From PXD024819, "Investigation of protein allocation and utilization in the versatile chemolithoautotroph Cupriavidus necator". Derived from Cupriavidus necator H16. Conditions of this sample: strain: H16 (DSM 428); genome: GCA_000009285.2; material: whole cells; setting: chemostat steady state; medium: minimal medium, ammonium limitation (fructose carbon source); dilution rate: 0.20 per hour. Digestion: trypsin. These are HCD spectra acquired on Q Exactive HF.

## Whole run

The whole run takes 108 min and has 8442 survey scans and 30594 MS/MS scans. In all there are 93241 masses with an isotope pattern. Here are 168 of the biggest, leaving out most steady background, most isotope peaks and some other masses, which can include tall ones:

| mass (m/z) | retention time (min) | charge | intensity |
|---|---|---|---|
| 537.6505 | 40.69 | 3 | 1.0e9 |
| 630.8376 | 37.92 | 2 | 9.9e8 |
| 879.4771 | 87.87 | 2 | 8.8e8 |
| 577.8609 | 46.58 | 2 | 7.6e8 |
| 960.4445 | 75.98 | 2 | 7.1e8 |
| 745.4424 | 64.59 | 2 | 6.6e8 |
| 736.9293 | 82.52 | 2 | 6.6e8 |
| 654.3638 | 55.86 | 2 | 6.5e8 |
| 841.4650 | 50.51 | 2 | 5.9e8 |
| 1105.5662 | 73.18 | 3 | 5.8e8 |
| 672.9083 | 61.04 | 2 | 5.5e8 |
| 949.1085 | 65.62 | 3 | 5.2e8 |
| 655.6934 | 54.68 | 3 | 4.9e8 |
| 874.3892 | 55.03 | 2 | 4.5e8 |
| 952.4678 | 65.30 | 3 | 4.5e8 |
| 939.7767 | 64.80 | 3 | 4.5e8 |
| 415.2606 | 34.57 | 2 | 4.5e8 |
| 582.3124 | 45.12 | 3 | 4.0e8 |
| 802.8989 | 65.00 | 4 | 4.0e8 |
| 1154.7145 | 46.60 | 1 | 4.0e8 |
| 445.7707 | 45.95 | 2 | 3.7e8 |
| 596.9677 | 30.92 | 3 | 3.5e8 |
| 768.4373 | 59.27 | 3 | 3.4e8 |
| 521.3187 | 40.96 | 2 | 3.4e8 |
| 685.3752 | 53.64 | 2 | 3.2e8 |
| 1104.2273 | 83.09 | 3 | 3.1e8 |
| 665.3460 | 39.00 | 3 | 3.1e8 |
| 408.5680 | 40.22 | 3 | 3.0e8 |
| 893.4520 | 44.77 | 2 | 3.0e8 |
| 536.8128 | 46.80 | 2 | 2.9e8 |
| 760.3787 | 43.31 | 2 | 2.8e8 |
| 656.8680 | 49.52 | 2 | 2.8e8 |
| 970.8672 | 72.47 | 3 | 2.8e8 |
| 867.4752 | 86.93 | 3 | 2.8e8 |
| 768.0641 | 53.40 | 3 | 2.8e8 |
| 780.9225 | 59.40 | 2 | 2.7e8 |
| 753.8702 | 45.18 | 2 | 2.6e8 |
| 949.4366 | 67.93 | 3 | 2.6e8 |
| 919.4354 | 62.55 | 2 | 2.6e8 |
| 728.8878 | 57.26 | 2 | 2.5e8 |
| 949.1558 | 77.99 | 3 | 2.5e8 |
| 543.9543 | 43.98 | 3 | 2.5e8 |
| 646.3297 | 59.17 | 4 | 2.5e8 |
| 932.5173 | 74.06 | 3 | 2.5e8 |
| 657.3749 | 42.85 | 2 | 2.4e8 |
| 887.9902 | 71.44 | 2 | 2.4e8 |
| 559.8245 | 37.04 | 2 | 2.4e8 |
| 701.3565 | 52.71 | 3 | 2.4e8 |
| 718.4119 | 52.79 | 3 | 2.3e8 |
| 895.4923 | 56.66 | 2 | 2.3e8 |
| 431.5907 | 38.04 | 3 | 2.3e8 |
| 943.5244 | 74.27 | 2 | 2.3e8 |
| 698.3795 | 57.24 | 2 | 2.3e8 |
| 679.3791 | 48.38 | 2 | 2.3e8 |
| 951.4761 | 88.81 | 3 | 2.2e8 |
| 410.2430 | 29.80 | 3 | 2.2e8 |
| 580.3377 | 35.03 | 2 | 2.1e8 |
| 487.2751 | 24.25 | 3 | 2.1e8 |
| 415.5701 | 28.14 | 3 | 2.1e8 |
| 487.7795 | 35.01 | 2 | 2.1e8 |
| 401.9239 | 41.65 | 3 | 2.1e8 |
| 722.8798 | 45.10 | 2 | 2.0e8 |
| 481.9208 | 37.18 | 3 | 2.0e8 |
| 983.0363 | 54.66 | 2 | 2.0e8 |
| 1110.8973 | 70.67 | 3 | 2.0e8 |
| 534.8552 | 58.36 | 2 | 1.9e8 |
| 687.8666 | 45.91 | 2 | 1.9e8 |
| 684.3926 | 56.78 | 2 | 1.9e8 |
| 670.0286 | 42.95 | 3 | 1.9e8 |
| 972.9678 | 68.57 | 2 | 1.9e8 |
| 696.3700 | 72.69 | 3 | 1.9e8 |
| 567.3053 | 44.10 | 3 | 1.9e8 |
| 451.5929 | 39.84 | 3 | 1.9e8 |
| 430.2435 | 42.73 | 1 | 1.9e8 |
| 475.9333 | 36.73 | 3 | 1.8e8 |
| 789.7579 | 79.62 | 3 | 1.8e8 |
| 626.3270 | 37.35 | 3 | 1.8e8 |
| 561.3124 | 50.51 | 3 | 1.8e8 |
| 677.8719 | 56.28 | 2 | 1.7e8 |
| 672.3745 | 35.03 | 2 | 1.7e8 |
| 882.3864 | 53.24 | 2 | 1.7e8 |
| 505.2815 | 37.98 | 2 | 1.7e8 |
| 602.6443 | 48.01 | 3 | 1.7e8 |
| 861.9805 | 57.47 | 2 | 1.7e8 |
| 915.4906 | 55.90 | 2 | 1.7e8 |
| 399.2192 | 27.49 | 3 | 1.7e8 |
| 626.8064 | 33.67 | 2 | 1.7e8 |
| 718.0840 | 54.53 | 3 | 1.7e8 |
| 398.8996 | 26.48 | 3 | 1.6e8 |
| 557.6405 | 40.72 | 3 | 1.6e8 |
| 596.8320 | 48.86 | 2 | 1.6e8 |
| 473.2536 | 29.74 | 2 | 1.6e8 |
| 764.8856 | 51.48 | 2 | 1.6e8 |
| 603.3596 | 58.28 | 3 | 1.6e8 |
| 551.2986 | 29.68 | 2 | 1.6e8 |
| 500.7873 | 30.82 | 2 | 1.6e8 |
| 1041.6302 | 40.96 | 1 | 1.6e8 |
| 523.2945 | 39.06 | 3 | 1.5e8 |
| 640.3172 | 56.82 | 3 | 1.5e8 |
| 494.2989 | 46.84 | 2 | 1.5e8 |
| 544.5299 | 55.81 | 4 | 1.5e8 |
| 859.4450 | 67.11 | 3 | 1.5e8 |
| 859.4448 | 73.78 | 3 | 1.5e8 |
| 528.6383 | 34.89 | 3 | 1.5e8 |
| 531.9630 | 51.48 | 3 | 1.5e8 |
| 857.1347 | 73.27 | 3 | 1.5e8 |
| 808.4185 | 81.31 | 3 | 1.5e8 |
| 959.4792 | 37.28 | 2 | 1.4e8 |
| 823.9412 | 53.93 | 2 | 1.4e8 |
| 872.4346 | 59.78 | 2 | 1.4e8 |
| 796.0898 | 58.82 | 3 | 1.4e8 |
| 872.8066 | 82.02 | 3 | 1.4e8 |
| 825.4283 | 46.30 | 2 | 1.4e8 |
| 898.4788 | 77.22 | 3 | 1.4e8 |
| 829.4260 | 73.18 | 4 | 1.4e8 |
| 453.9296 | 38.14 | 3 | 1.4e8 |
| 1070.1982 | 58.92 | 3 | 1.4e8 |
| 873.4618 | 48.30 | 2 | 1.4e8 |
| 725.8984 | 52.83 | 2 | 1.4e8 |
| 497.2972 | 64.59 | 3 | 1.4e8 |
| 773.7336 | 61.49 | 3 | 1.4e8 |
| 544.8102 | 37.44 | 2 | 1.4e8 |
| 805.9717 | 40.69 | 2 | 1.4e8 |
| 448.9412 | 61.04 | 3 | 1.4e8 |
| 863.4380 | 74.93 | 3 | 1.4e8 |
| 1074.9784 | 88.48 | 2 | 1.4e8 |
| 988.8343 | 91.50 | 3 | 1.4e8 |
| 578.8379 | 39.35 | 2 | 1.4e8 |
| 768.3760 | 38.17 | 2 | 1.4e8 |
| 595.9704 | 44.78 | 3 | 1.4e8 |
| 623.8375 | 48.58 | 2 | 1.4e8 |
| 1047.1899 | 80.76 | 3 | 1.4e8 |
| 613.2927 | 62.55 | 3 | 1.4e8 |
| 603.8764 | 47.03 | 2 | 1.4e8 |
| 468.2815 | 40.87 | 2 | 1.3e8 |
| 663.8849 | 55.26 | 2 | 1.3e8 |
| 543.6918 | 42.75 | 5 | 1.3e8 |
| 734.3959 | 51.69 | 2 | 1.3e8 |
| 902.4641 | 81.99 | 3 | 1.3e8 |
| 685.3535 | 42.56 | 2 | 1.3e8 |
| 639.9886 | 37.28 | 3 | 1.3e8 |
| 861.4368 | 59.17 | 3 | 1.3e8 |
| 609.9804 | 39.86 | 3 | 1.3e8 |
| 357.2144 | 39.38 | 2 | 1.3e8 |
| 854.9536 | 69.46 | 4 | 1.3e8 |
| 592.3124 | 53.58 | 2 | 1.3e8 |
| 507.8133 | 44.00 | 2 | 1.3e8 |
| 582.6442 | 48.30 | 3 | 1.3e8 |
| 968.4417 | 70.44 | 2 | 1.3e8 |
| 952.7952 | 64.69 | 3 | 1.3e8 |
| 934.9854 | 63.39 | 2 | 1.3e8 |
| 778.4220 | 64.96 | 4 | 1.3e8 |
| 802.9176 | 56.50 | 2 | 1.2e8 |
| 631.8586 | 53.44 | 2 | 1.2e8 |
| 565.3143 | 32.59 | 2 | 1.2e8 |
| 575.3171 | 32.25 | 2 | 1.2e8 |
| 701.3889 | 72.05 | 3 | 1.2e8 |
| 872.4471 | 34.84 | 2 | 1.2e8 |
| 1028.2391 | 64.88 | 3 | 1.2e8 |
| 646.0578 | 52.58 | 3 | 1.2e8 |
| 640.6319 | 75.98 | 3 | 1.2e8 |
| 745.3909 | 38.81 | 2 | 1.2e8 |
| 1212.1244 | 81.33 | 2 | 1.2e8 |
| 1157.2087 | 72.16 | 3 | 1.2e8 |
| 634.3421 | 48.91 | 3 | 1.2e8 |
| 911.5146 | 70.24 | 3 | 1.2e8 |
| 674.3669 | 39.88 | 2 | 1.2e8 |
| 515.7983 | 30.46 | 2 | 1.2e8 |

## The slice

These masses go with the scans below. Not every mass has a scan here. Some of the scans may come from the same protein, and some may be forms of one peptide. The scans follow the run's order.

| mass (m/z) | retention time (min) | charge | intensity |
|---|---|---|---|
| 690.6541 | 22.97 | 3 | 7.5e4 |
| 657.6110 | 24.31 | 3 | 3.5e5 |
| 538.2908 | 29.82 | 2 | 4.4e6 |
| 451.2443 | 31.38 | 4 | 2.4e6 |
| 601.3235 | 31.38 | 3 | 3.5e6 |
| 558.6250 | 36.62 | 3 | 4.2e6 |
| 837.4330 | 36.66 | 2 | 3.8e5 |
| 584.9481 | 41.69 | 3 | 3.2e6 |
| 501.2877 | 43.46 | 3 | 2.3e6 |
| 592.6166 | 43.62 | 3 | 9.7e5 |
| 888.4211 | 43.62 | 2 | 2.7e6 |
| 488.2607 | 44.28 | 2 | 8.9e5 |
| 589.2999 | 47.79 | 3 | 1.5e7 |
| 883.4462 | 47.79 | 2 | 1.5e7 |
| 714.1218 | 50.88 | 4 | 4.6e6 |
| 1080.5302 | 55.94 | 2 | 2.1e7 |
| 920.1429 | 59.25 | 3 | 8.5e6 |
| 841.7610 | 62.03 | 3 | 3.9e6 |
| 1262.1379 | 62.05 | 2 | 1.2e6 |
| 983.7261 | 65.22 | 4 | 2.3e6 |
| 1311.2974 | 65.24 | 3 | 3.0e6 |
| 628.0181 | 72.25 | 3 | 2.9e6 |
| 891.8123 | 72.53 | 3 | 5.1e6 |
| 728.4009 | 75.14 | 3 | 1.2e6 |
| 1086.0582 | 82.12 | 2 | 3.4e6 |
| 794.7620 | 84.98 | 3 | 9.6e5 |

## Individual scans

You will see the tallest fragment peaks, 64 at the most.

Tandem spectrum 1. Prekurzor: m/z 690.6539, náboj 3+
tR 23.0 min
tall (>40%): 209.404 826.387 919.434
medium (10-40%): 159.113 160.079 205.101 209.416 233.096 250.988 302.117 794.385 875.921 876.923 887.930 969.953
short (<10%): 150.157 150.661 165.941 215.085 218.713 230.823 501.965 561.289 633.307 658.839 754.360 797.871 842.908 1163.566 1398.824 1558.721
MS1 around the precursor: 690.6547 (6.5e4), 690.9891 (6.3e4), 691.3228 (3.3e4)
Proposed peptide: MTSVGSQDTTGPM[+15.9949]TRDELK
ID confidence: 90%
From: Aconitate hydratase B (acnB, Q0K3Q9)
Annotated peaks:
- y15++, 826.387
- y17++, 919.434
- b3-H2O, 302.117
- b2, 233.096
- a2, 205.101
- y15-CH4SO++, 794.385
- y18++, 969.953
- y16++, 875.921
- y14++, 797.871
- b2-H2O, 215.085
- y13++, 754.360
- y10, 1163.566

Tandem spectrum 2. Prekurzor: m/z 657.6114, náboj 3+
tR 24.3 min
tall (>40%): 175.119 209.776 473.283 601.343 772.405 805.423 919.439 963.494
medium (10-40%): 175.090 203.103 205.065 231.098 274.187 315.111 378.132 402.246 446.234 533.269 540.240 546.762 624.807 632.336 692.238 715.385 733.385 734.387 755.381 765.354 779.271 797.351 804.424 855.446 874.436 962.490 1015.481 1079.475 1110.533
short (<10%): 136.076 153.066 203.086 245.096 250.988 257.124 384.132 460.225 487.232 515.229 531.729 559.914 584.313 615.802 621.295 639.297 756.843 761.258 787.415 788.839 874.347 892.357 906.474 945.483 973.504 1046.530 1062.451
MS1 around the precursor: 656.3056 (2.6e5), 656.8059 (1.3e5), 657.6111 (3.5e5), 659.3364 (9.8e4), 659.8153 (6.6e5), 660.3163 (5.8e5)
Proposed peptide: TEM[+15.9949]PGC[+57.0215]SLC[+57.0215]M[+15.9949]GNQAQVR
ID confidence: 99%
From: Aconitate hydratase B (acnB, Q0K3Q9)
Annotated peaks:
- y7, 772.405
- y4, 473.283
- y5, 601.343
- y1, 175.119
- y8, 919.439
- b2, 231.098
- y14++, 797.351
- y3, 402.246
- y2, 274.187
- y9++, 540.240
- b3, 378.132
- y14-CH4SO++, 765.354
- y9, 1079.475
- a2, 203.103
- y9-CH4SO, 1015.481
- y6, 715.385
- y7-NH3, 755.381
- y8-CH4SO, 855.446
- b6, 692.238
- b7, 779.271
- int M[+15.9949]G, 205.065
- int PGC[+57.0215], 315.111
- y9-NH3++, 531.729
- b7-H2O, 761.258
- y14-NH3++, 788.839
- int M[+15.9949]P, 245.096
- y5-NH3, 584.313
- b8-H2O, 874.347
- b8, 892.357
- y9-NH3, 1062.451
- int PGC[+57.0215]SL, 515.229
- y8++, 460.225
Apparently also in the isolation window: AMM[+15.9949]GTATVSGVDR [z=2] - b2 203.086, y4 446.234, y5 533.269, y6 632.336, y7 733.385, y8 804.424, y10 962.490

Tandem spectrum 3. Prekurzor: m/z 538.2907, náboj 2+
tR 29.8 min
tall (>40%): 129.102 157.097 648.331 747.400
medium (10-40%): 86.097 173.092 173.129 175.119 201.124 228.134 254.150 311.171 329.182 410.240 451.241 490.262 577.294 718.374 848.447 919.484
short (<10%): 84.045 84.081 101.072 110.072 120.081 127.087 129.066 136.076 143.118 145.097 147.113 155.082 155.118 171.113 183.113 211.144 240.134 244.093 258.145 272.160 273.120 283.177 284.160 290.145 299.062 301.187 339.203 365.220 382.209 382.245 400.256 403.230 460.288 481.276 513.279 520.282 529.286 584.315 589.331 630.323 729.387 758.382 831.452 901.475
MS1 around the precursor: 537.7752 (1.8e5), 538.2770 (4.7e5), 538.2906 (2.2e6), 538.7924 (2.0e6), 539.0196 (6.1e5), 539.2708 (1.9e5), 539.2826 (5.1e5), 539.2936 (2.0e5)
Proposed peptide: GVATVASSLDR
ID confidence: 99%
From: 3-Hydroxyacyl-CoA dehydrogenase (paaH1, Q0KEY8)
Annotated peaks:
- y6, 648.331
- a2, 129.102
- b2, 157.097
- y7, 747.400
- y5, 577.294
- b4-H2O, 311.171
- y8, 848.447
- y9, 919.484
- y1, 175.119
- Imm-L/I, 86.097
- b3, 228.134
- int TV-CO, 173.129
- int AT, 173.092
- b4, 329.182
- b5-H2O, 410.240
- int VAT-H2O, 254.150
- y4, 490.262
- int TV, 201.124
- y9-H2O++, 451.241
- int TV-H2O, 183.113
- int AT-CO, 145.097
- parent-H2O++, 529.286
- int VAS-H2O, 240.134
- int AT-H2O, 155.082
- int VAT, 272.160
- y6-H2O, 630.323
- y2, 290.145
- int VA, 171.113
- y2-NH3, 273.120
- y3, 403.230
- int VA-CO, 143.118
- b6-H2O, 481.276
- int VAS, 258.145
- y7-H2O, 729.387
- a4, 301.187

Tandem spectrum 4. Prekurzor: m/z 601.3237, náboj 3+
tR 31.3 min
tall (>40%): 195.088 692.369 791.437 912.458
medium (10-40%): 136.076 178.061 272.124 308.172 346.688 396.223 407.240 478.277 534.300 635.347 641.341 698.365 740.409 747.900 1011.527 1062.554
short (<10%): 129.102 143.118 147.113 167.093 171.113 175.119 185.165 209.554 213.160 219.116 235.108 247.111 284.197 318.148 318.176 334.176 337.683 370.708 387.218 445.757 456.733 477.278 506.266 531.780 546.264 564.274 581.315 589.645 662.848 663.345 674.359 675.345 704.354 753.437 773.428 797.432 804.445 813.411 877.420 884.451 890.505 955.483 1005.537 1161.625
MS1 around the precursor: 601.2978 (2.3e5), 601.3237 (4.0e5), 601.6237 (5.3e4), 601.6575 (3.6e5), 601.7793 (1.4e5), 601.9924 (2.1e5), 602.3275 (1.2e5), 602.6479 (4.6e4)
Proposed peptide: GHLVAYVGDVVGTGSSRK
ID confidence: 99%
From: Aconitate hydratase B (acnB, Q0K3Q9)
Annotated peaks:
- y7, 692.369
- b2, 195.088
- b9, 912.458
- y8, 791.437
- b6, 641.341
- b3, 308.172
- b10, 1011.527
- y5, 534.300
- y11, 1062.554
- y6, 635.347
- b7, 740.409
- b5, 478.277
- Imm-Y, 136.076
- y14++, 698.365
- y8++, 396.223
- y7++, 346.688
- int VGD, 272.124
- y15++, 747.900
- b4, 407.240
- a2, 167.093
- y16++, 804.445
- b14++, 663.345
- y7-H2O, 674.359
- y9, 890.505
- b7++, 370.708
- b9++, 456.733
- int VA-CO, 143.118
- y12, 1161.625
- y13++, 662.848
- int VAY, 334.176
- y8-H2O, 773.428
- int VA, 171.113
- b8, 797.432
- y12++, 581.315
- y7-NH3, 675.345
- int AY, 235.108
- int LVA, 284.197
- y4, 477.278
- y8-H2O++, 387.218
- int LV-CO, 185.165
- y6++, 318.176
- y1, 147.113
- y1-H2O, 129.102
- y9++, 445.757
- int LV, 213.160
- y10, 1005.537
- y7-H2O++, 337.683
- y11++, 531.780
- b10++, 506.266
Apparently also in the isolation window: M[+15.9949]VAALVADTSAH [z=2] - b2 247.111, b3 318.148, y8 813.411, y9 884.451, y10 955.483

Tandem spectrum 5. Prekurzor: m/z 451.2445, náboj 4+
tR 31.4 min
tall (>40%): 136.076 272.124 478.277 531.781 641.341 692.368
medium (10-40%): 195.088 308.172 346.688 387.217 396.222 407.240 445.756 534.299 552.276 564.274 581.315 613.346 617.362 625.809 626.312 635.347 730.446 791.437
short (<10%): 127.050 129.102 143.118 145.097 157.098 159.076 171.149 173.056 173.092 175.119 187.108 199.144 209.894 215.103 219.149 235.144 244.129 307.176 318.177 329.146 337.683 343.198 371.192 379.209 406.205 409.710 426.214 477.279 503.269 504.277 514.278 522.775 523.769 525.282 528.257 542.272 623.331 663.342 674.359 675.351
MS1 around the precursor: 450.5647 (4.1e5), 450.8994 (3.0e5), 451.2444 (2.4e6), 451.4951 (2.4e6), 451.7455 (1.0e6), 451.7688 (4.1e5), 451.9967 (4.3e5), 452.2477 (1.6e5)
Same neutral mass as scan 4, in a different charge state and at about the same time. The peaks in common include scan 4's y6++, y7, y7++, y8, y8++, y9++, y11++ and y12++.
Proposed peptide: GHLVAYVGDVVGTGSSRK
ID confidence: 99%
From: Aconitate hydratase B (acnB, Q0K3Q9)
Annotated peaks:
- y7, 692.368
- b6, 641.341
- Imm-Y, 136.076
- int VGD, 272.124
- b5, 478.277
- y11++, 531.781
- y8, 791.437
- y8++, 396.222
- y5, 534.299
- b3, 308.172
- b2, 195.088
- y6, 635.347
- y7++, 346.688
- b4, 407.240
- y9++, 445.756
- a6, 613.346
- y12++, 581.315
- y8-H2O++, 387.217
- int DV-CO, 187.108
- int VGDV, 371.192
- y7-H2O, 674.359
- int VV-CO, 171.149
- y11-H2O++, 522.775
- y10++, 503.269
- int DV, 215.103
- y7-H2O++, 337.683
- y6++, 318.177
- b14++, 663.342
- y4, 477.279
- int GD, 173.056
- int GT, 159.076
- int VV, 199.144
- b6-H2O, 623.331
- int VG, 157.098
- y1-H2O, 129.102

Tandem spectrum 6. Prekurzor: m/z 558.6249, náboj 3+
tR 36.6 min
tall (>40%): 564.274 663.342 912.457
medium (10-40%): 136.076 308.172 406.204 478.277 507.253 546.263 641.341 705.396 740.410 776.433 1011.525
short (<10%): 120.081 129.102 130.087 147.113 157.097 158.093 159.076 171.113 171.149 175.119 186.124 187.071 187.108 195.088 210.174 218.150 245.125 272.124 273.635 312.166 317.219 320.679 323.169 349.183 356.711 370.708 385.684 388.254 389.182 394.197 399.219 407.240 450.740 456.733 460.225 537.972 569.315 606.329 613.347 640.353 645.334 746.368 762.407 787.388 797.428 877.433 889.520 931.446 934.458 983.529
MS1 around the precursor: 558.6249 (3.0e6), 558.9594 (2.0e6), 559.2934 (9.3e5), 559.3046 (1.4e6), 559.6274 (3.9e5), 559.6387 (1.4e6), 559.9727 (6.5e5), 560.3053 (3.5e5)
Compared with scan 5, the neutral mass is about 128.10 Da lighter. Recurring here: that scan's b2, b3, b4, b5 and b6. Moved by the same mass: scan 5's y4 to 349.183 (y3 here), y5 to 406.204 (y4 here), y6 to 507.253 (y5 here), y7 to 564.274 (y6 here), y8 to 663.342 (y7 here).
Proposed peptide: GHLVAYVGDVVGTGSSR
ID confidence: 99%
From: Aconitate hydratase B (acnB, Q0K3Q9)
Annotated peaks:
- y6, 564.274
- y7, 663.342
- b9, 912.457
- b6, 641.341
- b10, 1011.525
- b7, 740.410
- b5, 478.277
- y5, 507.253
- y6-H2O, 546.263
- y4, 406.204
- b3, 308.172
- Imm-Y, 136.076
- y7-H2O, 645.334
- int VGD, 272.124
- b4, 407.240
- y10, 934.458
- b2, 195.088
- y7-H2O++, 323.169
- y6-H2O++, 273.635
- b7++, 370.708
- y8, 762.407
- y1, 175.119
- int VG-CO, 129.102
- a6, 613.347
- b8, 797.428
- int GT, 159.076
- b9++, 456.733
- y4-NH3, 389.182
- b6-H2O++, 312.166
- int VG, 157.097
- y3, 349.183
- y9, 877.433
- a10, 983.529
- y2-NH3, 245.125
- int VA, 171.113
- y1-NH3, 158.093
- b8++, 399.219

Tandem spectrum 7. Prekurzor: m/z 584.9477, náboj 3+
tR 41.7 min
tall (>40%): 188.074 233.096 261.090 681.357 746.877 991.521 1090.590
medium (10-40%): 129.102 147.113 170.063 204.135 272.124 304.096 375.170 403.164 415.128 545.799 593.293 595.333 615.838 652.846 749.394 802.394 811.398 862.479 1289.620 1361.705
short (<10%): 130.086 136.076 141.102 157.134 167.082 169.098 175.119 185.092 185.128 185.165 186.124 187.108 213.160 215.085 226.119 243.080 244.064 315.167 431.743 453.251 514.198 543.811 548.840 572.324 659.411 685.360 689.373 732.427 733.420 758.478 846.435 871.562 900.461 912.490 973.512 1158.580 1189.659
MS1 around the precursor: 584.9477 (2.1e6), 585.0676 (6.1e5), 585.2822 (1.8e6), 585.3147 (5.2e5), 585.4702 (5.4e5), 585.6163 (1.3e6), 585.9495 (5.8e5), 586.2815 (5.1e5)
Proposed peptide: MEMGDVVELRPYEGK
ID confidence: 99%
From: Aconitate hydratase B (acnB, Q0K3Q9)
Annotated peaks:
- a2, 233.096
- b2, 261.090
- y13++, 746.877
- y12++, 681.357
- y8, 991.521
- y9, 1090.590
- y2, 204.135
- int MGD, 304.096
- y7, 862.479
- y1-H2O, 129.102
- y10++, 595.333
- y14++, 811.398
- y6, 749.394
- y5, 593.293
- y1, 147.113
- y9++, 545.799
- int GDV, 272.124
- y14-H2O++, 802.394
- y11++, 652.846
- y12, 1361.705
- int MGDV, 403.164
- y1-NH3, 130.086
- y2-NH3, 187.108
- y10, 1189.659
- b2-H2O, 243.080
- Imm-Y, 136.076
- y2-H2O, 186.124
- y8-H2O, 973.512
- y7++, 431.743
- y3-H2O, 315.167

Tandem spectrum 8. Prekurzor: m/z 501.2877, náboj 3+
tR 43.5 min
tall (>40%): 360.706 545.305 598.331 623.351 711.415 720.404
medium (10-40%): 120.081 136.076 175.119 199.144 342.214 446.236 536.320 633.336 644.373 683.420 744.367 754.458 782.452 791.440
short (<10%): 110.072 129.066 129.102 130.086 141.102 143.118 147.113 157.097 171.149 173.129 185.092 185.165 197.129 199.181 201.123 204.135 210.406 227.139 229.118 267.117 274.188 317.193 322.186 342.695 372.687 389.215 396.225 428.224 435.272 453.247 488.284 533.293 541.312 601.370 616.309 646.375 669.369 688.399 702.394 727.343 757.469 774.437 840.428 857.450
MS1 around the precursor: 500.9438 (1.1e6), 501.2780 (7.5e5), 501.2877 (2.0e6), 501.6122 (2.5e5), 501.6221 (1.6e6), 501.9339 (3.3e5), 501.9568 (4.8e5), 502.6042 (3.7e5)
Proposed peptide: AREALGLAPSTLFR
ID confidence: 99%
From: Aconitate hydratase B (acnB, Q0K3Q9)
Annotated peaks:
- y6, 720.404
- b6, 598.331
- b7, 711.415
- y6++, 360.706
- y5, 623.351
- b8, 782.452
- a8, 754.458
- a7, 683.420
- y1, 175.119
- y4, 536.320
- Imm-F, 120.081
- y7, 791.440
- int PS-CO, 157.097
- int PS, 185.092
- y6-H2O, 702.394
- y3, 435.272
- b5, 541.312
- y2, 322.186
- b4, 428.224
- y7++, 396.225
Apparently also in the isolation window: LPAGNYQLVVEAAR [z=3] - y3 317.193, y4 446.236, b5 453.247, y5 545.305, b6 616.309, y6 644.373, b7 744.367, b8 857.450

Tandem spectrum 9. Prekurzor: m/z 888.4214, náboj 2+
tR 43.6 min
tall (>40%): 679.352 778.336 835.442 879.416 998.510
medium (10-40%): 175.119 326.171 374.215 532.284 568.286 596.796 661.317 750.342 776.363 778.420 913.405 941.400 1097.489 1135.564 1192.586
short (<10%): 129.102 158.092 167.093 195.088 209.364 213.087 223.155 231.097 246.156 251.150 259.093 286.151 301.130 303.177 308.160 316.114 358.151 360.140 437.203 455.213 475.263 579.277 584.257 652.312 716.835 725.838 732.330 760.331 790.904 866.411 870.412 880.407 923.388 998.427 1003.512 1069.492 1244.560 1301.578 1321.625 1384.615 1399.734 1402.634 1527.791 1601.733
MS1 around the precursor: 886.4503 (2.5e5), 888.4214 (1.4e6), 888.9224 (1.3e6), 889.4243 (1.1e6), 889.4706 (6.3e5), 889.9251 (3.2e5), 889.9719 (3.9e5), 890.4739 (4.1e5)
Proposed peptide: [-17.0265]-QLTEEGHYGVFGTAGAR
ID confidence: 99%
From: Aconitate hydratase B (acnB, Q0K3Q9)
Annotated peaks:
- y9, 835.442
- y10, 998.510
- b7, 778.336
- y7, 679.352
- parent-H2O++, 879.416
- a7, 750.342
- y12, 1192.586
- y6, 532.284
- b8, 941.400
- y11++, 568.286
- b10, 1097.489
- y12++, 596.796
- y11, 1135.564
- y13++, 661.317
- y1, 175.119
- y15++, 776.363
- a8, 913.405
- b3, 326.171
- y8, 778.420
- y4, 374.215
- b4-H2O, 437.203
- b9, 998.427
- b11, 1244.560
- y13, 1321.625
- y3, 303.177
- int GH-CO, 167.093
- int TE, 231.097
- a10, 1069.492
- int GH, 195.088
- y14++, 725.838
- b4, 455.213
- y5, 475.263
- int TE-H2O, 213.087
- y13-H2O++, 652.312
- int TEE, 360.140
- b3-H2O, 308.160
- int EE, 259.093
- y14-H2O++, 716.835
- int GHY, 358.151
- y3-NH3, 286.151
- int HY, 301.130
- b16, 1601.733
- b13-H2O, 1384.615
- int EEG, 316.114
- y1-NH3, 158.092
- b7-H2O, 760.331
- b12, 1301.578
- b8-H2O, 923.388
- b13, 1402.634
- y2, 246.156
- b5, 584.257

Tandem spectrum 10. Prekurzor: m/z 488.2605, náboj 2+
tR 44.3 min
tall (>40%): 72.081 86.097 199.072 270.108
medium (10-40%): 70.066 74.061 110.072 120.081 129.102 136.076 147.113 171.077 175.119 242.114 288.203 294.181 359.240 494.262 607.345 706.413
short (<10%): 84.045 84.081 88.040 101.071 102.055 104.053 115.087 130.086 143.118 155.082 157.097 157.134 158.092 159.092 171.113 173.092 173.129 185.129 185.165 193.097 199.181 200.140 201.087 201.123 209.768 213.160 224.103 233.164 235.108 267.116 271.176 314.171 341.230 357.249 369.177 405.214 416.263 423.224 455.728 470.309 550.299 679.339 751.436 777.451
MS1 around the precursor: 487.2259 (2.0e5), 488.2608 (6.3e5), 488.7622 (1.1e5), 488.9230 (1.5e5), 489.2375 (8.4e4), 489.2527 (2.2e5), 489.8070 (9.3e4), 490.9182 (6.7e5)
Proposed peptide: [+26.0157]-DGAVIAEFK
ID confidence: 85%
From: Aconitate hydratase B (acnB, Q0K3Q9)
Annotated peaks:
- Imm-L/I, 86.097
- b2, 199.072
- Imm-V, 72.081
- b3, 270.108
- Imm-F, 120.081
- y2, 294.181
- y5, 607.345
- y4, 494.262
- a2, 171.077
- y1-H2O, 129.102
- y6, 706.413
- y1, 147.113
- a3, 242.114
- Imm-K-NH3, 84.081
- int AE, 201.087
- int IA, 185.129
- int IAE, 314.171
- int VI-CO, 185.165
- y1-NH3, 130.086
- b4, 369.177
- Imm-E-H2O, 84.045
- Imm-E, 102.055
- int IA-CO, 157.134
- y3-H2O, 405.214
- int VI, 213.160
- y3, 423.224
- int AV-CO, 143.118
- int AV, 171.113
- int AE-CO, 173.092
- Imm-D, 88.040
- y7, 777.451

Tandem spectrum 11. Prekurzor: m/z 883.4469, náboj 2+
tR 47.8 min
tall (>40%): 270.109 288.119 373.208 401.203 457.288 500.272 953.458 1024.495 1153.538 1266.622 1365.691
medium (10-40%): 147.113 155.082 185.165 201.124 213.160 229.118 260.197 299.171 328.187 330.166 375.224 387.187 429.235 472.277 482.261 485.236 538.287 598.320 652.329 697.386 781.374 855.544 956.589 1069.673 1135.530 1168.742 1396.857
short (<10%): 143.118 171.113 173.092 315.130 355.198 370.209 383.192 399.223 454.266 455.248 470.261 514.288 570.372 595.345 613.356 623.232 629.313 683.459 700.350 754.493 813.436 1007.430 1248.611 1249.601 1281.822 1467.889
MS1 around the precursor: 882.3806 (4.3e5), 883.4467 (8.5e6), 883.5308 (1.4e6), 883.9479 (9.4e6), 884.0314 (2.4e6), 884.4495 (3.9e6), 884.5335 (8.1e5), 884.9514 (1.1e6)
Proposed peptide: ATDIVIEAATENYDLK
ID confidence: 99%
From: 3-Hydroxyacyl-CoA dehydrogenase (paaH1, Q0KEY8)
Annotated peaks:
- y11, 1266.622
- b3, 288.119
- b4, 401.203
- y10, 1153.538
- y9, 1024.495
- a4, 373.208
- b5, 500.272
- y8, 953.458
- y12, 1365.691
- b3-H2O, 270.109
- y5, 652.329
- a5, 472.277
- int DI-CO, 201.124
- y6, 781.374
- y2, 260.197
- int DIV, 328.187
- int IV, 213.160
- y3, 375.224
- y4, 538.287
- b5-H2O, 482.261
- int TDI, 330.166
- y10-H2O, 1135.530
- y1, 147.113
- int DI, 229.118
- int IV-CO, 185.165
- int TDIV, 429.235
- b2-H2O, 155.082
- b6, 613.356
- b2, 173.092
- y11-NH3, 1249.601
- b4-H2O, 383.192
- b8, 813.436
- y11-H2O, 1248.611
- b6-H2O, 595.345

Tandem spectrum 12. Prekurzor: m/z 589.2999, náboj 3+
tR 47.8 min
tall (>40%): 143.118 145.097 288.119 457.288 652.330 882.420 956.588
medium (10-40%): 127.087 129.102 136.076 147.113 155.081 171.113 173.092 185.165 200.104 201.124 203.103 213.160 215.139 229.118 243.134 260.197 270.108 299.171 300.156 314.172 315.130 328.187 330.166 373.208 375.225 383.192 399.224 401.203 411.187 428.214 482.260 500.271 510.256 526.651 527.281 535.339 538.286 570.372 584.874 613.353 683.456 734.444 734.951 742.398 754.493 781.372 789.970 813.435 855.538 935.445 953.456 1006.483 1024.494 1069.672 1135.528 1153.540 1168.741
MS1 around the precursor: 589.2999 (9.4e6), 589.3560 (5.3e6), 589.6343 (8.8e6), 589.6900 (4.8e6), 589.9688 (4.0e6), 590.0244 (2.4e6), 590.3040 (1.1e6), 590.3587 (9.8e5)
The same neutral mass as scan 11, in a different charge state and at about the same time. Recurring here: that scan's y2, y3, y4, y5, y6, y8, y9 and y10.
Proposed peptide: ATDIVIEAATENYDLK
ID confidence: 99%
From: 3-Hydroxyacyl-CoA dehydrogenase (paaH1, Q0KEY8)
Annotated peaks:
- y7, 882.420
- b3, 288.119
- a2, 145.097
- y5, 652.330
- int DIV, 328.187
- int DI, 229.118
- int IV-CO, 185.165
- y6, 781.372
- b2, 173.092
- y8, 953.456
- y2, 260.197
- b5, 500.271
- int DI-CO, 201.124
- b3-H2O, 270.108
- b4, 401.203
- y9, 1024.494
- int IV, 213.160
- y1, 147.113
- y10-H2O, 1135.528
- y10, 1153.540
- a4, 373.208
- b2-H2O, 155.081
- b7, 742.398
- y4, 538.286
- y9-H2O, 1006.483
- int IE, 243.134
- b4-H2O, 383.192
- y1-H2O, 129.102
- y8-H2O, 935.445
- y3, 375.225
- b6, 613.353
- b5-H2O, 482.260
- int IE-CO, 215.139
- b8, 813.435
- int IEA, 314.172
- Imm-Y, 136.076
- int TDI, 330.166

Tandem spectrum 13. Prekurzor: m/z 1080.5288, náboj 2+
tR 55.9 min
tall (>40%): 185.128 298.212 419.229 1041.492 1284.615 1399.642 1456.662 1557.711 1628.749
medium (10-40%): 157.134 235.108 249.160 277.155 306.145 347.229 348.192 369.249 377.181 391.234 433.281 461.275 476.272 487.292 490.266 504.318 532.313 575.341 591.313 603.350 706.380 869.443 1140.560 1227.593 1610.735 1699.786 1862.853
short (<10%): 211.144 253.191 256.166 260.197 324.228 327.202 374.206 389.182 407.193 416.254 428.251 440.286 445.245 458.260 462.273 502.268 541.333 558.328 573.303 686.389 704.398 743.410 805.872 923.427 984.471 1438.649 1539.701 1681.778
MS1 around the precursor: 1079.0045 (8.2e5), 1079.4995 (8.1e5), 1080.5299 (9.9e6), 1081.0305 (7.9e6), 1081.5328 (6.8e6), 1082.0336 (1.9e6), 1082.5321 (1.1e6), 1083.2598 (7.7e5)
Proposed peptide: no confident match

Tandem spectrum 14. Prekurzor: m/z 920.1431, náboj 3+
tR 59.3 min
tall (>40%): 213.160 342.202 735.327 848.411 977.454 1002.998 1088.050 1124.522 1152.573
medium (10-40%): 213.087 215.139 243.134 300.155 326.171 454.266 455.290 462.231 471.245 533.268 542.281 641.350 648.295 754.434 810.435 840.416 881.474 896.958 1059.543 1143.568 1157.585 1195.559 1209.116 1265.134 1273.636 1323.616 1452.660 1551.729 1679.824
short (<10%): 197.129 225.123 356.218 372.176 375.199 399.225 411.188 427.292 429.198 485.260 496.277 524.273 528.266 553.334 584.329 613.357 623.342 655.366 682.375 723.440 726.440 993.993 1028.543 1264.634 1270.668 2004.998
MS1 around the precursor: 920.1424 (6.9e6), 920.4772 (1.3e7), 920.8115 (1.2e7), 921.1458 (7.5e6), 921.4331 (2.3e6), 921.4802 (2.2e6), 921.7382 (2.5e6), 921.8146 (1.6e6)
Proposed peptide: VLEIEGLPDLKVEQAFELSDASAER
ID confidence: 99%
From: Aconitate hydratase B (acnB, Q0K3Q9)
Annotated peaks:
- y18++, 1002.998
- b3, 342.202
- b2, 213.160
- y7, 735.327
- y20++, 1088.050
- y8, 848.411
- y10, 1124.522
- y21++, 1152.573
- y9, 977.454
- y5, 533.268
- y13, 1452.660
- y14, 1551.729
- y11, 1195.559
- y22++, 1209.116
- y16++, 896.958
- int LE, 243.134
- b6, 641.350
- y23++, 1273.636
- y12, 1323.616
- y6, 648.295
- int PDLK, 454.266
- y21-H2O++, 1143.568
- int LE-CO, 215.139
- int LPD, 326.171
- b7, 754.434
- int IEG, 300.155
- y4, 462.231
- b4, 455.290
- y23-H2O++ M+1, 1265.134
- y15++, 840.416
- y19++, 1059.543
- int PD, 213.087
- y15, 1679.824
- int PDLKV, 553.334
- y18-H2O++, 993.993
- a4, 427.292
- int LE-H2O, 225.123
- int PDLKVE, 682.375
- int EIEG, 429.198
- int LEIE, 485.260
- int LEI, 356.218
- b6-H2O, 623.342
- b5, 584.329
- y23-H2O++, 1264.634
- int EIE, 372.176
- a7, 726.440
- a6, 613.357
- y3, 375.199
- y18, 2004.998

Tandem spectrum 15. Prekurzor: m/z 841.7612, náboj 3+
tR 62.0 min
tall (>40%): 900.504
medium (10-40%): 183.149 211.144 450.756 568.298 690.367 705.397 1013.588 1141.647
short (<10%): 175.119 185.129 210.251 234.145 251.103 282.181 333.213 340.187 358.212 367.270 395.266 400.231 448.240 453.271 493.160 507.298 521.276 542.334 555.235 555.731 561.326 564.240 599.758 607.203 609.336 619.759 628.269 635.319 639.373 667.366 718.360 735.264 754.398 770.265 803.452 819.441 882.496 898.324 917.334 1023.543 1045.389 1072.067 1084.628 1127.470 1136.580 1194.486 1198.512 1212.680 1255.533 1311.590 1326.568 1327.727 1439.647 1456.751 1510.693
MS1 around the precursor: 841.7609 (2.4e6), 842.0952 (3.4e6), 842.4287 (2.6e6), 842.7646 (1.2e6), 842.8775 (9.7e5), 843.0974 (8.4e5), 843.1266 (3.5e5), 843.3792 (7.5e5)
Proposed peptide: IAPIFYNTM[+15.9949]EDAGALPIELDVSK
ID confidence: 99%
From: Aconitate hydratase B (acnB, Q0K3Q9)
Annotated peaks:
- y8, 900.504
- y8++, 450.756
- int PI-CO, 183.149
- y6, 690.367
- int PIELD, 568.298
- y11, 1141.647
- int PI, 211.144
- y9, 1013.588
- b6, 705.397
- int PIE, 340.187
- y5, 561.326
- y7, 803.452
- b3, 282.181
- int PIELDV, 667.366
- b5, 542.334
- y4, 448.240
- int PIF, 358.212
- b2, 185.129
- b14, 1510.693
- y12, 1212.680
- b4, 395.266
- y3, 333.213
- y2, 234.145
- b13, 1439.647
- y9++, 507.298
- a4, 367.270
- y10, 1084.628
- int LPIE, 453.271
- b11, 1311.590
- int PIFYN, 635.319
- int PIFY, 521.276
- y8-H2O, 882.496
- b7, 819.441
- int TM[+15.9949]ED, 493.160
- y14, 1456.751

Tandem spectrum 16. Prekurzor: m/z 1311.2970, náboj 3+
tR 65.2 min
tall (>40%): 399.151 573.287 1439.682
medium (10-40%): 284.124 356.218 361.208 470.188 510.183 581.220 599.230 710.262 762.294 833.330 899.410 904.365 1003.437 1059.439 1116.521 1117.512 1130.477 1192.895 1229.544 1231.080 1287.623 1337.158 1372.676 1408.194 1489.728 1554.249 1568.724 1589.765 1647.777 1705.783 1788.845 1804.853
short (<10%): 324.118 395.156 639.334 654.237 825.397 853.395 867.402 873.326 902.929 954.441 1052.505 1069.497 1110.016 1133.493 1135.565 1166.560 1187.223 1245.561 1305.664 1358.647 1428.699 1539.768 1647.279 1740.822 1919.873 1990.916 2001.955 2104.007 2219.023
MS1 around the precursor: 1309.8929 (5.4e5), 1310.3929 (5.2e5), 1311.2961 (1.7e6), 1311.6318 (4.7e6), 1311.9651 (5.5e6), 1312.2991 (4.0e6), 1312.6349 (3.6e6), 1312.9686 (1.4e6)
Proposed peptide: LLEPDADAEYAAVIEIDLADVHEPIVAC[+57.0215]PNDPDDVK
ID confidence: 99%
From: Aconitate hydratase B (acnB, Q0K3Q9)
Annotated peaks:
- y5, 573.287
- y13, 1439.682
- int PDAD, 399.151
- y8, 899.410
- y23++, 1287.623
- int PDADAE, 599.230
- y25++, 1372.676
- y33++, 1788.845
- y26++, 1408.194
- y27++, 1489.728
- y30++ M+1, 1647.777
- y10, 1130.477
- y33+++, 1192.895
- y24++, 1337.158
- y15, 1705.783
- b3, 356.218
- y9, 1059.439
- y14, 1568.724
- int PDA, 284.124
- y29++, 1589.765
- int PDADA, 470.188
- y22++, 1231.080
- y16, 1804.853
- y28++, 1554.249
- y11, 1229.544
- b10, 1117.512
- y3, 361.208
- y30++, 1647.279
- b13, 1358.647
- int PNDPDD, 654.237
- y20++, 1110.016
- y18, 1990.916
- y21++, 1166.560
- y17, 1919.873
- b9, 954.441
- y20, 2219.023
- b6, 639.334
- y16++, 902.929
- b8, 825.397
- y19++, 1052.505
- y19, 2104.007
- y15++, 853.395

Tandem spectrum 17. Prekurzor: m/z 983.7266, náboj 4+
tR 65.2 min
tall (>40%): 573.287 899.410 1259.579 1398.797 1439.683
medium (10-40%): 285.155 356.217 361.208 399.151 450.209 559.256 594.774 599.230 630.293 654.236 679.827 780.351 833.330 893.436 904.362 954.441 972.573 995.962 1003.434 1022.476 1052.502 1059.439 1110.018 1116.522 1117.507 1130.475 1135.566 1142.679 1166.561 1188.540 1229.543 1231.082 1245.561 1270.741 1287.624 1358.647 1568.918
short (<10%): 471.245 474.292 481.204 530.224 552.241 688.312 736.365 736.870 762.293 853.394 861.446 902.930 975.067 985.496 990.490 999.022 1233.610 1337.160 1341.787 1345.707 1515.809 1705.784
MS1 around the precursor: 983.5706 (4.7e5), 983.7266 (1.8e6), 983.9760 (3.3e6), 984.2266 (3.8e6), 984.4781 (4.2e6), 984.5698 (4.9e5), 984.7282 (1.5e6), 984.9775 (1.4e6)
Same neutral mass as scan 16, in a different charge state and at about the same time. Shared peaks include scan 16's y15++, y16++, y19++, y20++, y21++, y22++, y23++ and y24++.
Proposed peptide: LLEPDADAEYAAVIEIDLADVHEPIVAC[+57.0215]PNDPDDVK
ID confidence: 99%
From: Aconitate hydratase B (acnB, Q0K3Q9)
Annotated peaks:
- y8, 899.410
- y5, 573.287
- b12, 1259.579
- y13, 1439.683
- b9, 954.441
- y10, 1130.475
- b13, 1358.647
- y9, 1059.439
- y23++, 1287.624
- b10, 1117.507
- y22++, 1231.082
- b3, 356.217
- y21++, 1166.561
- y20++, 1110.018
- b11, 1188.540
- y8++, 450.209
- y18++, 995.962
- int PNDPDD, 654.236
- y11, 1229.543
- int PDADAE, 599.230
- y3, 361.208
- y19++, 1052.502
- int PDAD, 399.151
- y16++, 902.930
- y9++, 530.224
- y15, 1705.784
- y24++, 1337.160
- int IEID, 471.245
- int DVHE, 481.204
- y6, 688.312
- y15++, 853.394
Apparently also in the isolation window: VNALGIGAQGLGGLATVLDVK [z=2] - b3 285.155, y4 474.292, y10 972.573, y12 1142.679, y13 1270.741, y15 1398.797

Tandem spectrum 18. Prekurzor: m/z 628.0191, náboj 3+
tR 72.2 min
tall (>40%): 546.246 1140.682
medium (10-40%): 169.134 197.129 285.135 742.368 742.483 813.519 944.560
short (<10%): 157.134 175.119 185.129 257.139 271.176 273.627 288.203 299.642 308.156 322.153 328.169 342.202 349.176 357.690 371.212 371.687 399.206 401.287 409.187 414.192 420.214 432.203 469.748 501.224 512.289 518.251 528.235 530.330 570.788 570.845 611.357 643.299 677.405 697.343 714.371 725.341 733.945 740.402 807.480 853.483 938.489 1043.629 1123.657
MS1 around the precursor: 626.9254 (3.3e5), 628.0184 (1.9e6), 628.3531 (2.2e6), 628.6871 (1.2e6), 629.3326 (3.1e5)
Proposed peptide: HFFNPVPVMALVELIR
ID confidence: 99%
From: 3-Hydroxyacyl-CoA dehydrogenase (paaH1, Q0KEY8)
Annotated peaks:
- b4, 546.246
- y10, 1140.682
- int PV-CO, 169.134
- y8, 944.560
- b6, 742.368
- int PV, 197.129
- y7, 813.519
- b2, 285.135
- y6, 742.483
- y4, 530.330
- y1, 175.119
- b5++, 322.153
- y9, 1043.629
- int PVM, 328.169
- b3, 432.203
- int PVMA, 399.206
- b8, 938.489
- y3, 401.287
- y10++, 570.845
- a4, 518.251
- b3-H2O, 414.192
- b6++, 371.687
- a6, 714.371
- y2, 288.203
- a2, 257.139
- b5, 643.299
- b4++, 273.627
- b6-NH3, 725.341
- int PVMAL, 512.289
- b4-H2O, 528.235
- b7++, 420.214
- int PVMALV, 611.357
- b8++, 469.748
- int FFN, 409.187
- y10-NH3, 1123.657
- b10++, 570.788
- int AL, 185.129
- int LVE, 342.202
- y2-NH3, 271.176
- int AL-CO, 157.134

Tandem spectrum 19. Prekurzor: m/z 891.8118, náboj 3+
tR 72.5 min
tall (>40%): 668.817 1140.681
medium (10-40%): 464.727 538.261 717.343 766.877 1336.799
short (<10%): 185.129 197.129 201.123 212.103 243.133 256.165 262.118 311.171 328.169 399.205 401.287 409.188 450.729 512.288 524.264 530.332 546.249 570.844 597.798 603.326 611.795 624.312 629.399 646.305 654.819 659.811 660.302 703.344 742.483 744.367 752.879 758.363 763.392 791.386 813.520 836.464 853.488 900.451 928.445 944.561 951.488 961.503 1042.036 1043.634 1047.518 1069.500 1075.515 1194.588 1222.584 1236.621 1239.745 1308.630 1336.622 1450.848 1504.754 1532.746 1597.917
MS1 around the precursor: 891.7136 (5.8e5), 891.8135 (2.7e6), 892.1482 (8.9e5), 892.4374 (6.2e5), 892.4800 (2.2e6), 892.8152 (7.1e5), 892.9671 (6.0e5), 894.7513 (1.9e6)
Proposed peptide: ADRFIGMHFFNPVPVMALVELIR with an M+1 precursor
ID confidence: 99%
From: 3-Hydroxyacyl-CoA dehydrogenase (paaH1, Q0KEY8)
Annotated peaks:
- y10, 1140.681
- b11++, 668.817
- b12++, 717.343
- b8++, 464.727
- y12, 1336.799
- b9++, 538.261
- b13++, 766.877
- b7, 791.386
- b10++, 611.795
- b8, 928.445
- y8, 944.561
- b11, 1336.622
- int PV, 197.129
- y13, 1450.848
- b13, 1532.746
- y7, 813.520
- b10, 1222.584
- b9, 1075.515
- y10++, 570.844
- b11-H2O++, 659.811
- b13-NH3++, 758.363
- y9, 1043.634
- y14, 1597.917
- a13, 1504.754
- b11-NH3++, 660.302
- y11, 1239.745
- y6, 742.483
- y5, 629.399
- b5, 603.326
- int NPV, 311.171
- a7, 763.392
- y3, 401.287
- a10, 1194.588
- a9, 1047.518
- int AL, 185.129
- int NP, 212.103
- int PVMA, 399.205
- a8, 900.451
- int FN, 262.118
- y4, 530.332
- int EL, 243.133
- int PVM, 328.169
- a11, 1308.630
- int HFFN, 546.249
- int FFN, 409.188
- int PVMAL, 512.288

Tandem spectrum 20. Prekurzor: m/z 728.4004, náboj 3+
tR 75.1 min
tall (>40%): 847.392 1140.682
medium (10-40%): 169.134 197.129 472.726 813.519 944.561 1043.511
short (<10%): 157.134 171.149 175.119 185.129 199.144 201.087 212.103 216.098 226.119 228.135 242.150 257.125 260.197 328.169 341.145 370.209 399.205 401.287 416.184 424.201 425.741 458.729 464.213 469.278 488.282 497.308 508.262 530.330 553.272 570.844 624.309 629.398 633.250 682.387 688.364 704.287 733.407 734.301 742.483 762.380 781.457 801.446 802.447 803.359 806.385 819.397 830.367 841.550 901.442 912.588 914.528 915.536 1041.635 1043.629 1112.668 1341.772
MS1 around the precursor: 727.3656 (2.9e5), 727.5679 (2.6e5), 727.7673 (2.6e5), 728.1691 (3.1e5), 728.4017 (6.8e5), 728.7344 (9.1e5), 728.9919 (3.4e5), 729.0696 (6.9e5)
Relative to scan 18, this peptide measures about 301.14 Da heavier. The peaks in common include scan 18's y3, y4, y6, y7, y8, y9, y10 and y10++. Shifted by that mass, divided by the ion's charge: that scan's b4 to 847.392 (b7 here), b4++ to 424.201 (b7++ here), b5++ to 472.726 (b8++ here), b6 to 1043.511 (b9 here).
Proposed peptide: IGMHFFNPVPVMALVELIR
ID confidence: 99%
From: 3-Hydroxyacyl-CoA dehydrogenase (paaH1, Q0KEY8)
Annotated peaks:
- y10, 1140.682
- b7, 847.392
- int PV-CO, 169.134
- y8, 944.561
- b8++, 472.726
- int PV, 197.129
- y7, 813.519
- b9, 1043.511
- y1, 175.119
- y6, 742.483
- y5, 629.398
- b7++, 424.201
- y9, 1043.629
- y4, 530.330
- int NP, 212.103
- b7-NH3, 830.367
- int PVM, 328.169
- int AL-CO, 157.134
- b8-NH3++, 464.213
- int PVMA, 399.205
- a7, 819.397
- int AL, 185.129
- y10++, 570.844
- y3, 401.287

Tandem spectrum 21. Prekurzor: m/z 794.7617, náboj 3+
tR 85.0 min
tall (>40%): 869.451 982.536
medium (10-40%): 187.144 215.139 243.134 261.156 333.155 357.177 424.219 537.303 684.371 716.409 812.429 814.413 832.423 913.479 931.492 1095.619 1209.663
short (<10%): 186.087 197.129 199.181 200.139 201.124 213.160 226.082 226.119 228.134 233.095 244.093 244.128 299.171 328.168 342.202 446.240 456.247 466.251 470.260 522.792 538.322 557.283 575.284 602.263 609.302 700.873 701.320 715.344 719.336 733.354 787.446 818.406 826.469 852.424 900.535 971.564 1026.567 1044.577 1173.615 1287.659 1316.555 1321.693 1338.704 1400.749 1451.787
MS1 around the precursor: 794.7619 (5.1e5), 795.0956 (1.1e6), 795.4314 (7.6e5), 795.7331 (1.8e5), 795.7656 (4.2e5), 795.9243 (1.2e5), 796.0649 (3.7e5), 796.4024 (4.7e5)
Proposed peptide: ITMTQSAVVLENLIGQFLYNK
ID confidence: 99%
From: ABC-type transporter, periplasmic component involved in toluene tolerance (ttg2C, Q0K678)
Annotated peaks:
- y7, 869.451
- y8, 982.536
- y3, 424.219
- y2, 261.156
- b9, 931.492
- b8, 832.423
- y5, 684.371
- y4, 537.303
- int LEN, 357.177
- b2, 215.139
- y10, 1209.663
- b8-H2O, 814.413
- b9-H2O, 913.479
- y9, 1095.619
- int LE, 243.134
- a2, 187.144
- y6, 812.429
- int GQF, 333.155
- int EN, 244.093
- b7, 733.354
- int IGQF, 446.240
- y11, 1338.704
- int EN-H2O, 226.082
- b2-H2O, 197.129
- b7-H2O, 715.344
- int NL-CO, 200.139
- int GQ, 186.087
- b10, 1044.577
- b13, 1400.749
- int VL, 213.160
- y7-NH3, 852.424
- y12, 1451.787
- b12, 1287.659
- b11, 1173.615
- int VLEN, 456.247
- b3-H2O, 328.168
- y2-NH3, 244.128
- int VLE, 342.202
- b5, 575.284
- int NL, 228.134
- int IGQ, 299.171
- int TM, 233.095
- int LENL, 470.260
- b10-H2O, 1026.567

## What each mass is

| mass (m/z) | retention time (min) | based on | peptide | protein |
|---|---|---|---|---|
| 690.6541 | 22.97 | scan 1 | MTSVGSQDTTGPM[+15.9949]TRDELK | acnB |
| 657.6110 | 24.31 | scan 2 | TEM[+15.9949]PGC[+57.0215]SLC[+57.0215]M[+15.9949]GNQAQVR | acnB |
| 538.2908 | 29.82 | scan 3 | GVATVASSLDR | paaH1 |
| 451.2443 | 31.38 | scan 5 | GHLVAYVGDVVGTGSSRK | acnB |
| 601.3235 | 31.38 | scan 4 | GHLVAYVGDVVGTGSSRK | acnB |
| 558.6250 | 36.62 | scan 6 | GHLVAYVGDVVGTGSSR | acnB |
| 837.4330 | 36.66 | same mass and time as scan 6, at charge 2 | GHLVAYVGDVVGTGSSR | acnB |
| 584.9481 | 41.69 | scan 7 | MEMGDVVELRPYEGK | acnB |
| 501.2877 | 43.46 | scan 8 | AREALGLAPSTLFR | acnB |
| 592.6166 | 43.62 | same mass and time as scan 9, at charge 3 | [-17.0265]-QLTEEGHYGVFGTAGAR | acnB |
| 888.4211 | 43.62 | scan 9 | [-17.0265]-QLTEEGHYGVFGTAGAR | acnB |
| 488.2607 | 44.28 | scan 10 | [+26.0157]-DGAVIAEFK | acnB |
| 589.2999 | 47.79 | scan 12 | ATDIVIEAATENYDLK | paaH1 |
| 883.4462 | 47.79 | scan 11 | ATDIVIEAATENYDLK | paaH1 |
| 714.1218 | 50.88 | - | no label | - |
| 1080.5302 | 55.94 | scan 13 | no label | - |
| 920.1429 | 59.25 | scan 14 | VLEIEGLPDLKVEQAFELSDASAER | acnB |
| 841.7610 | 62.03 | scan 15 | IAPIFYNTM[+15.9949]EDAGALPIELDVSK | acnB |
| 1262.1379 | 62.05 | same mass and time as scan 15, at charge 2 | IAPIFYNTM[+15.9949]EDAGALPIELDVSK | acnB |
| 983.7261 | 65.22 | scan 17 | LLEPDADAEYAAVIEIDLADVHEPIVAC[+57.0215]PNDPDDVK | acnB |
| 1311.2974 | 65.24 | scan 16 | LLEPDADAEYAAVIEIDLADVHEPIVAC[+57.0215]PNDPDDVK | acnB |
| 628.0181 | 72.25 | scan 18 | HFFNPVPVMALVELIR | paaH1 |
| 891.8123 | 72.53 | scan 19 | ADRFIGMHFFNPVPVMALVELIR with an M+1 precursor | paaH1 |
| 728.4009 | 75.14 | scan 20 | IGMHFFNPVPVMALVELIR | paaH1 |
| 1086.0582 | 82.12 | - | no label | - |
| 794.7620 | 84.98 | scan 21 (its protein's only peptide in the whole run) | ITMTQSAVVLENLIGQFLYNK | ttg2C (rests on one peptide) |

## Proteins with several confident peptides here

- Scans 1, 2, 4, 5, 6, 7, 8, 9, 10, 14, 15, 16 and 17: 11 peptides of Aconitate hydratase B (acnB, Q0K3Q9). These scans cover residues 232-249, 280-317, 321-329, 357-370, 411-429, 581-605, 660-695 and 749-782 of its 863 residues.
- Scans 3, 11, 12, 18, 19 and 20: 5 peptides of 3-Hydroxyacyl-CoA dehydrogenase (paaH1, Q0KEY8). These scans cover residues 42-52, 82-97 and 133-155 of its 284 residues.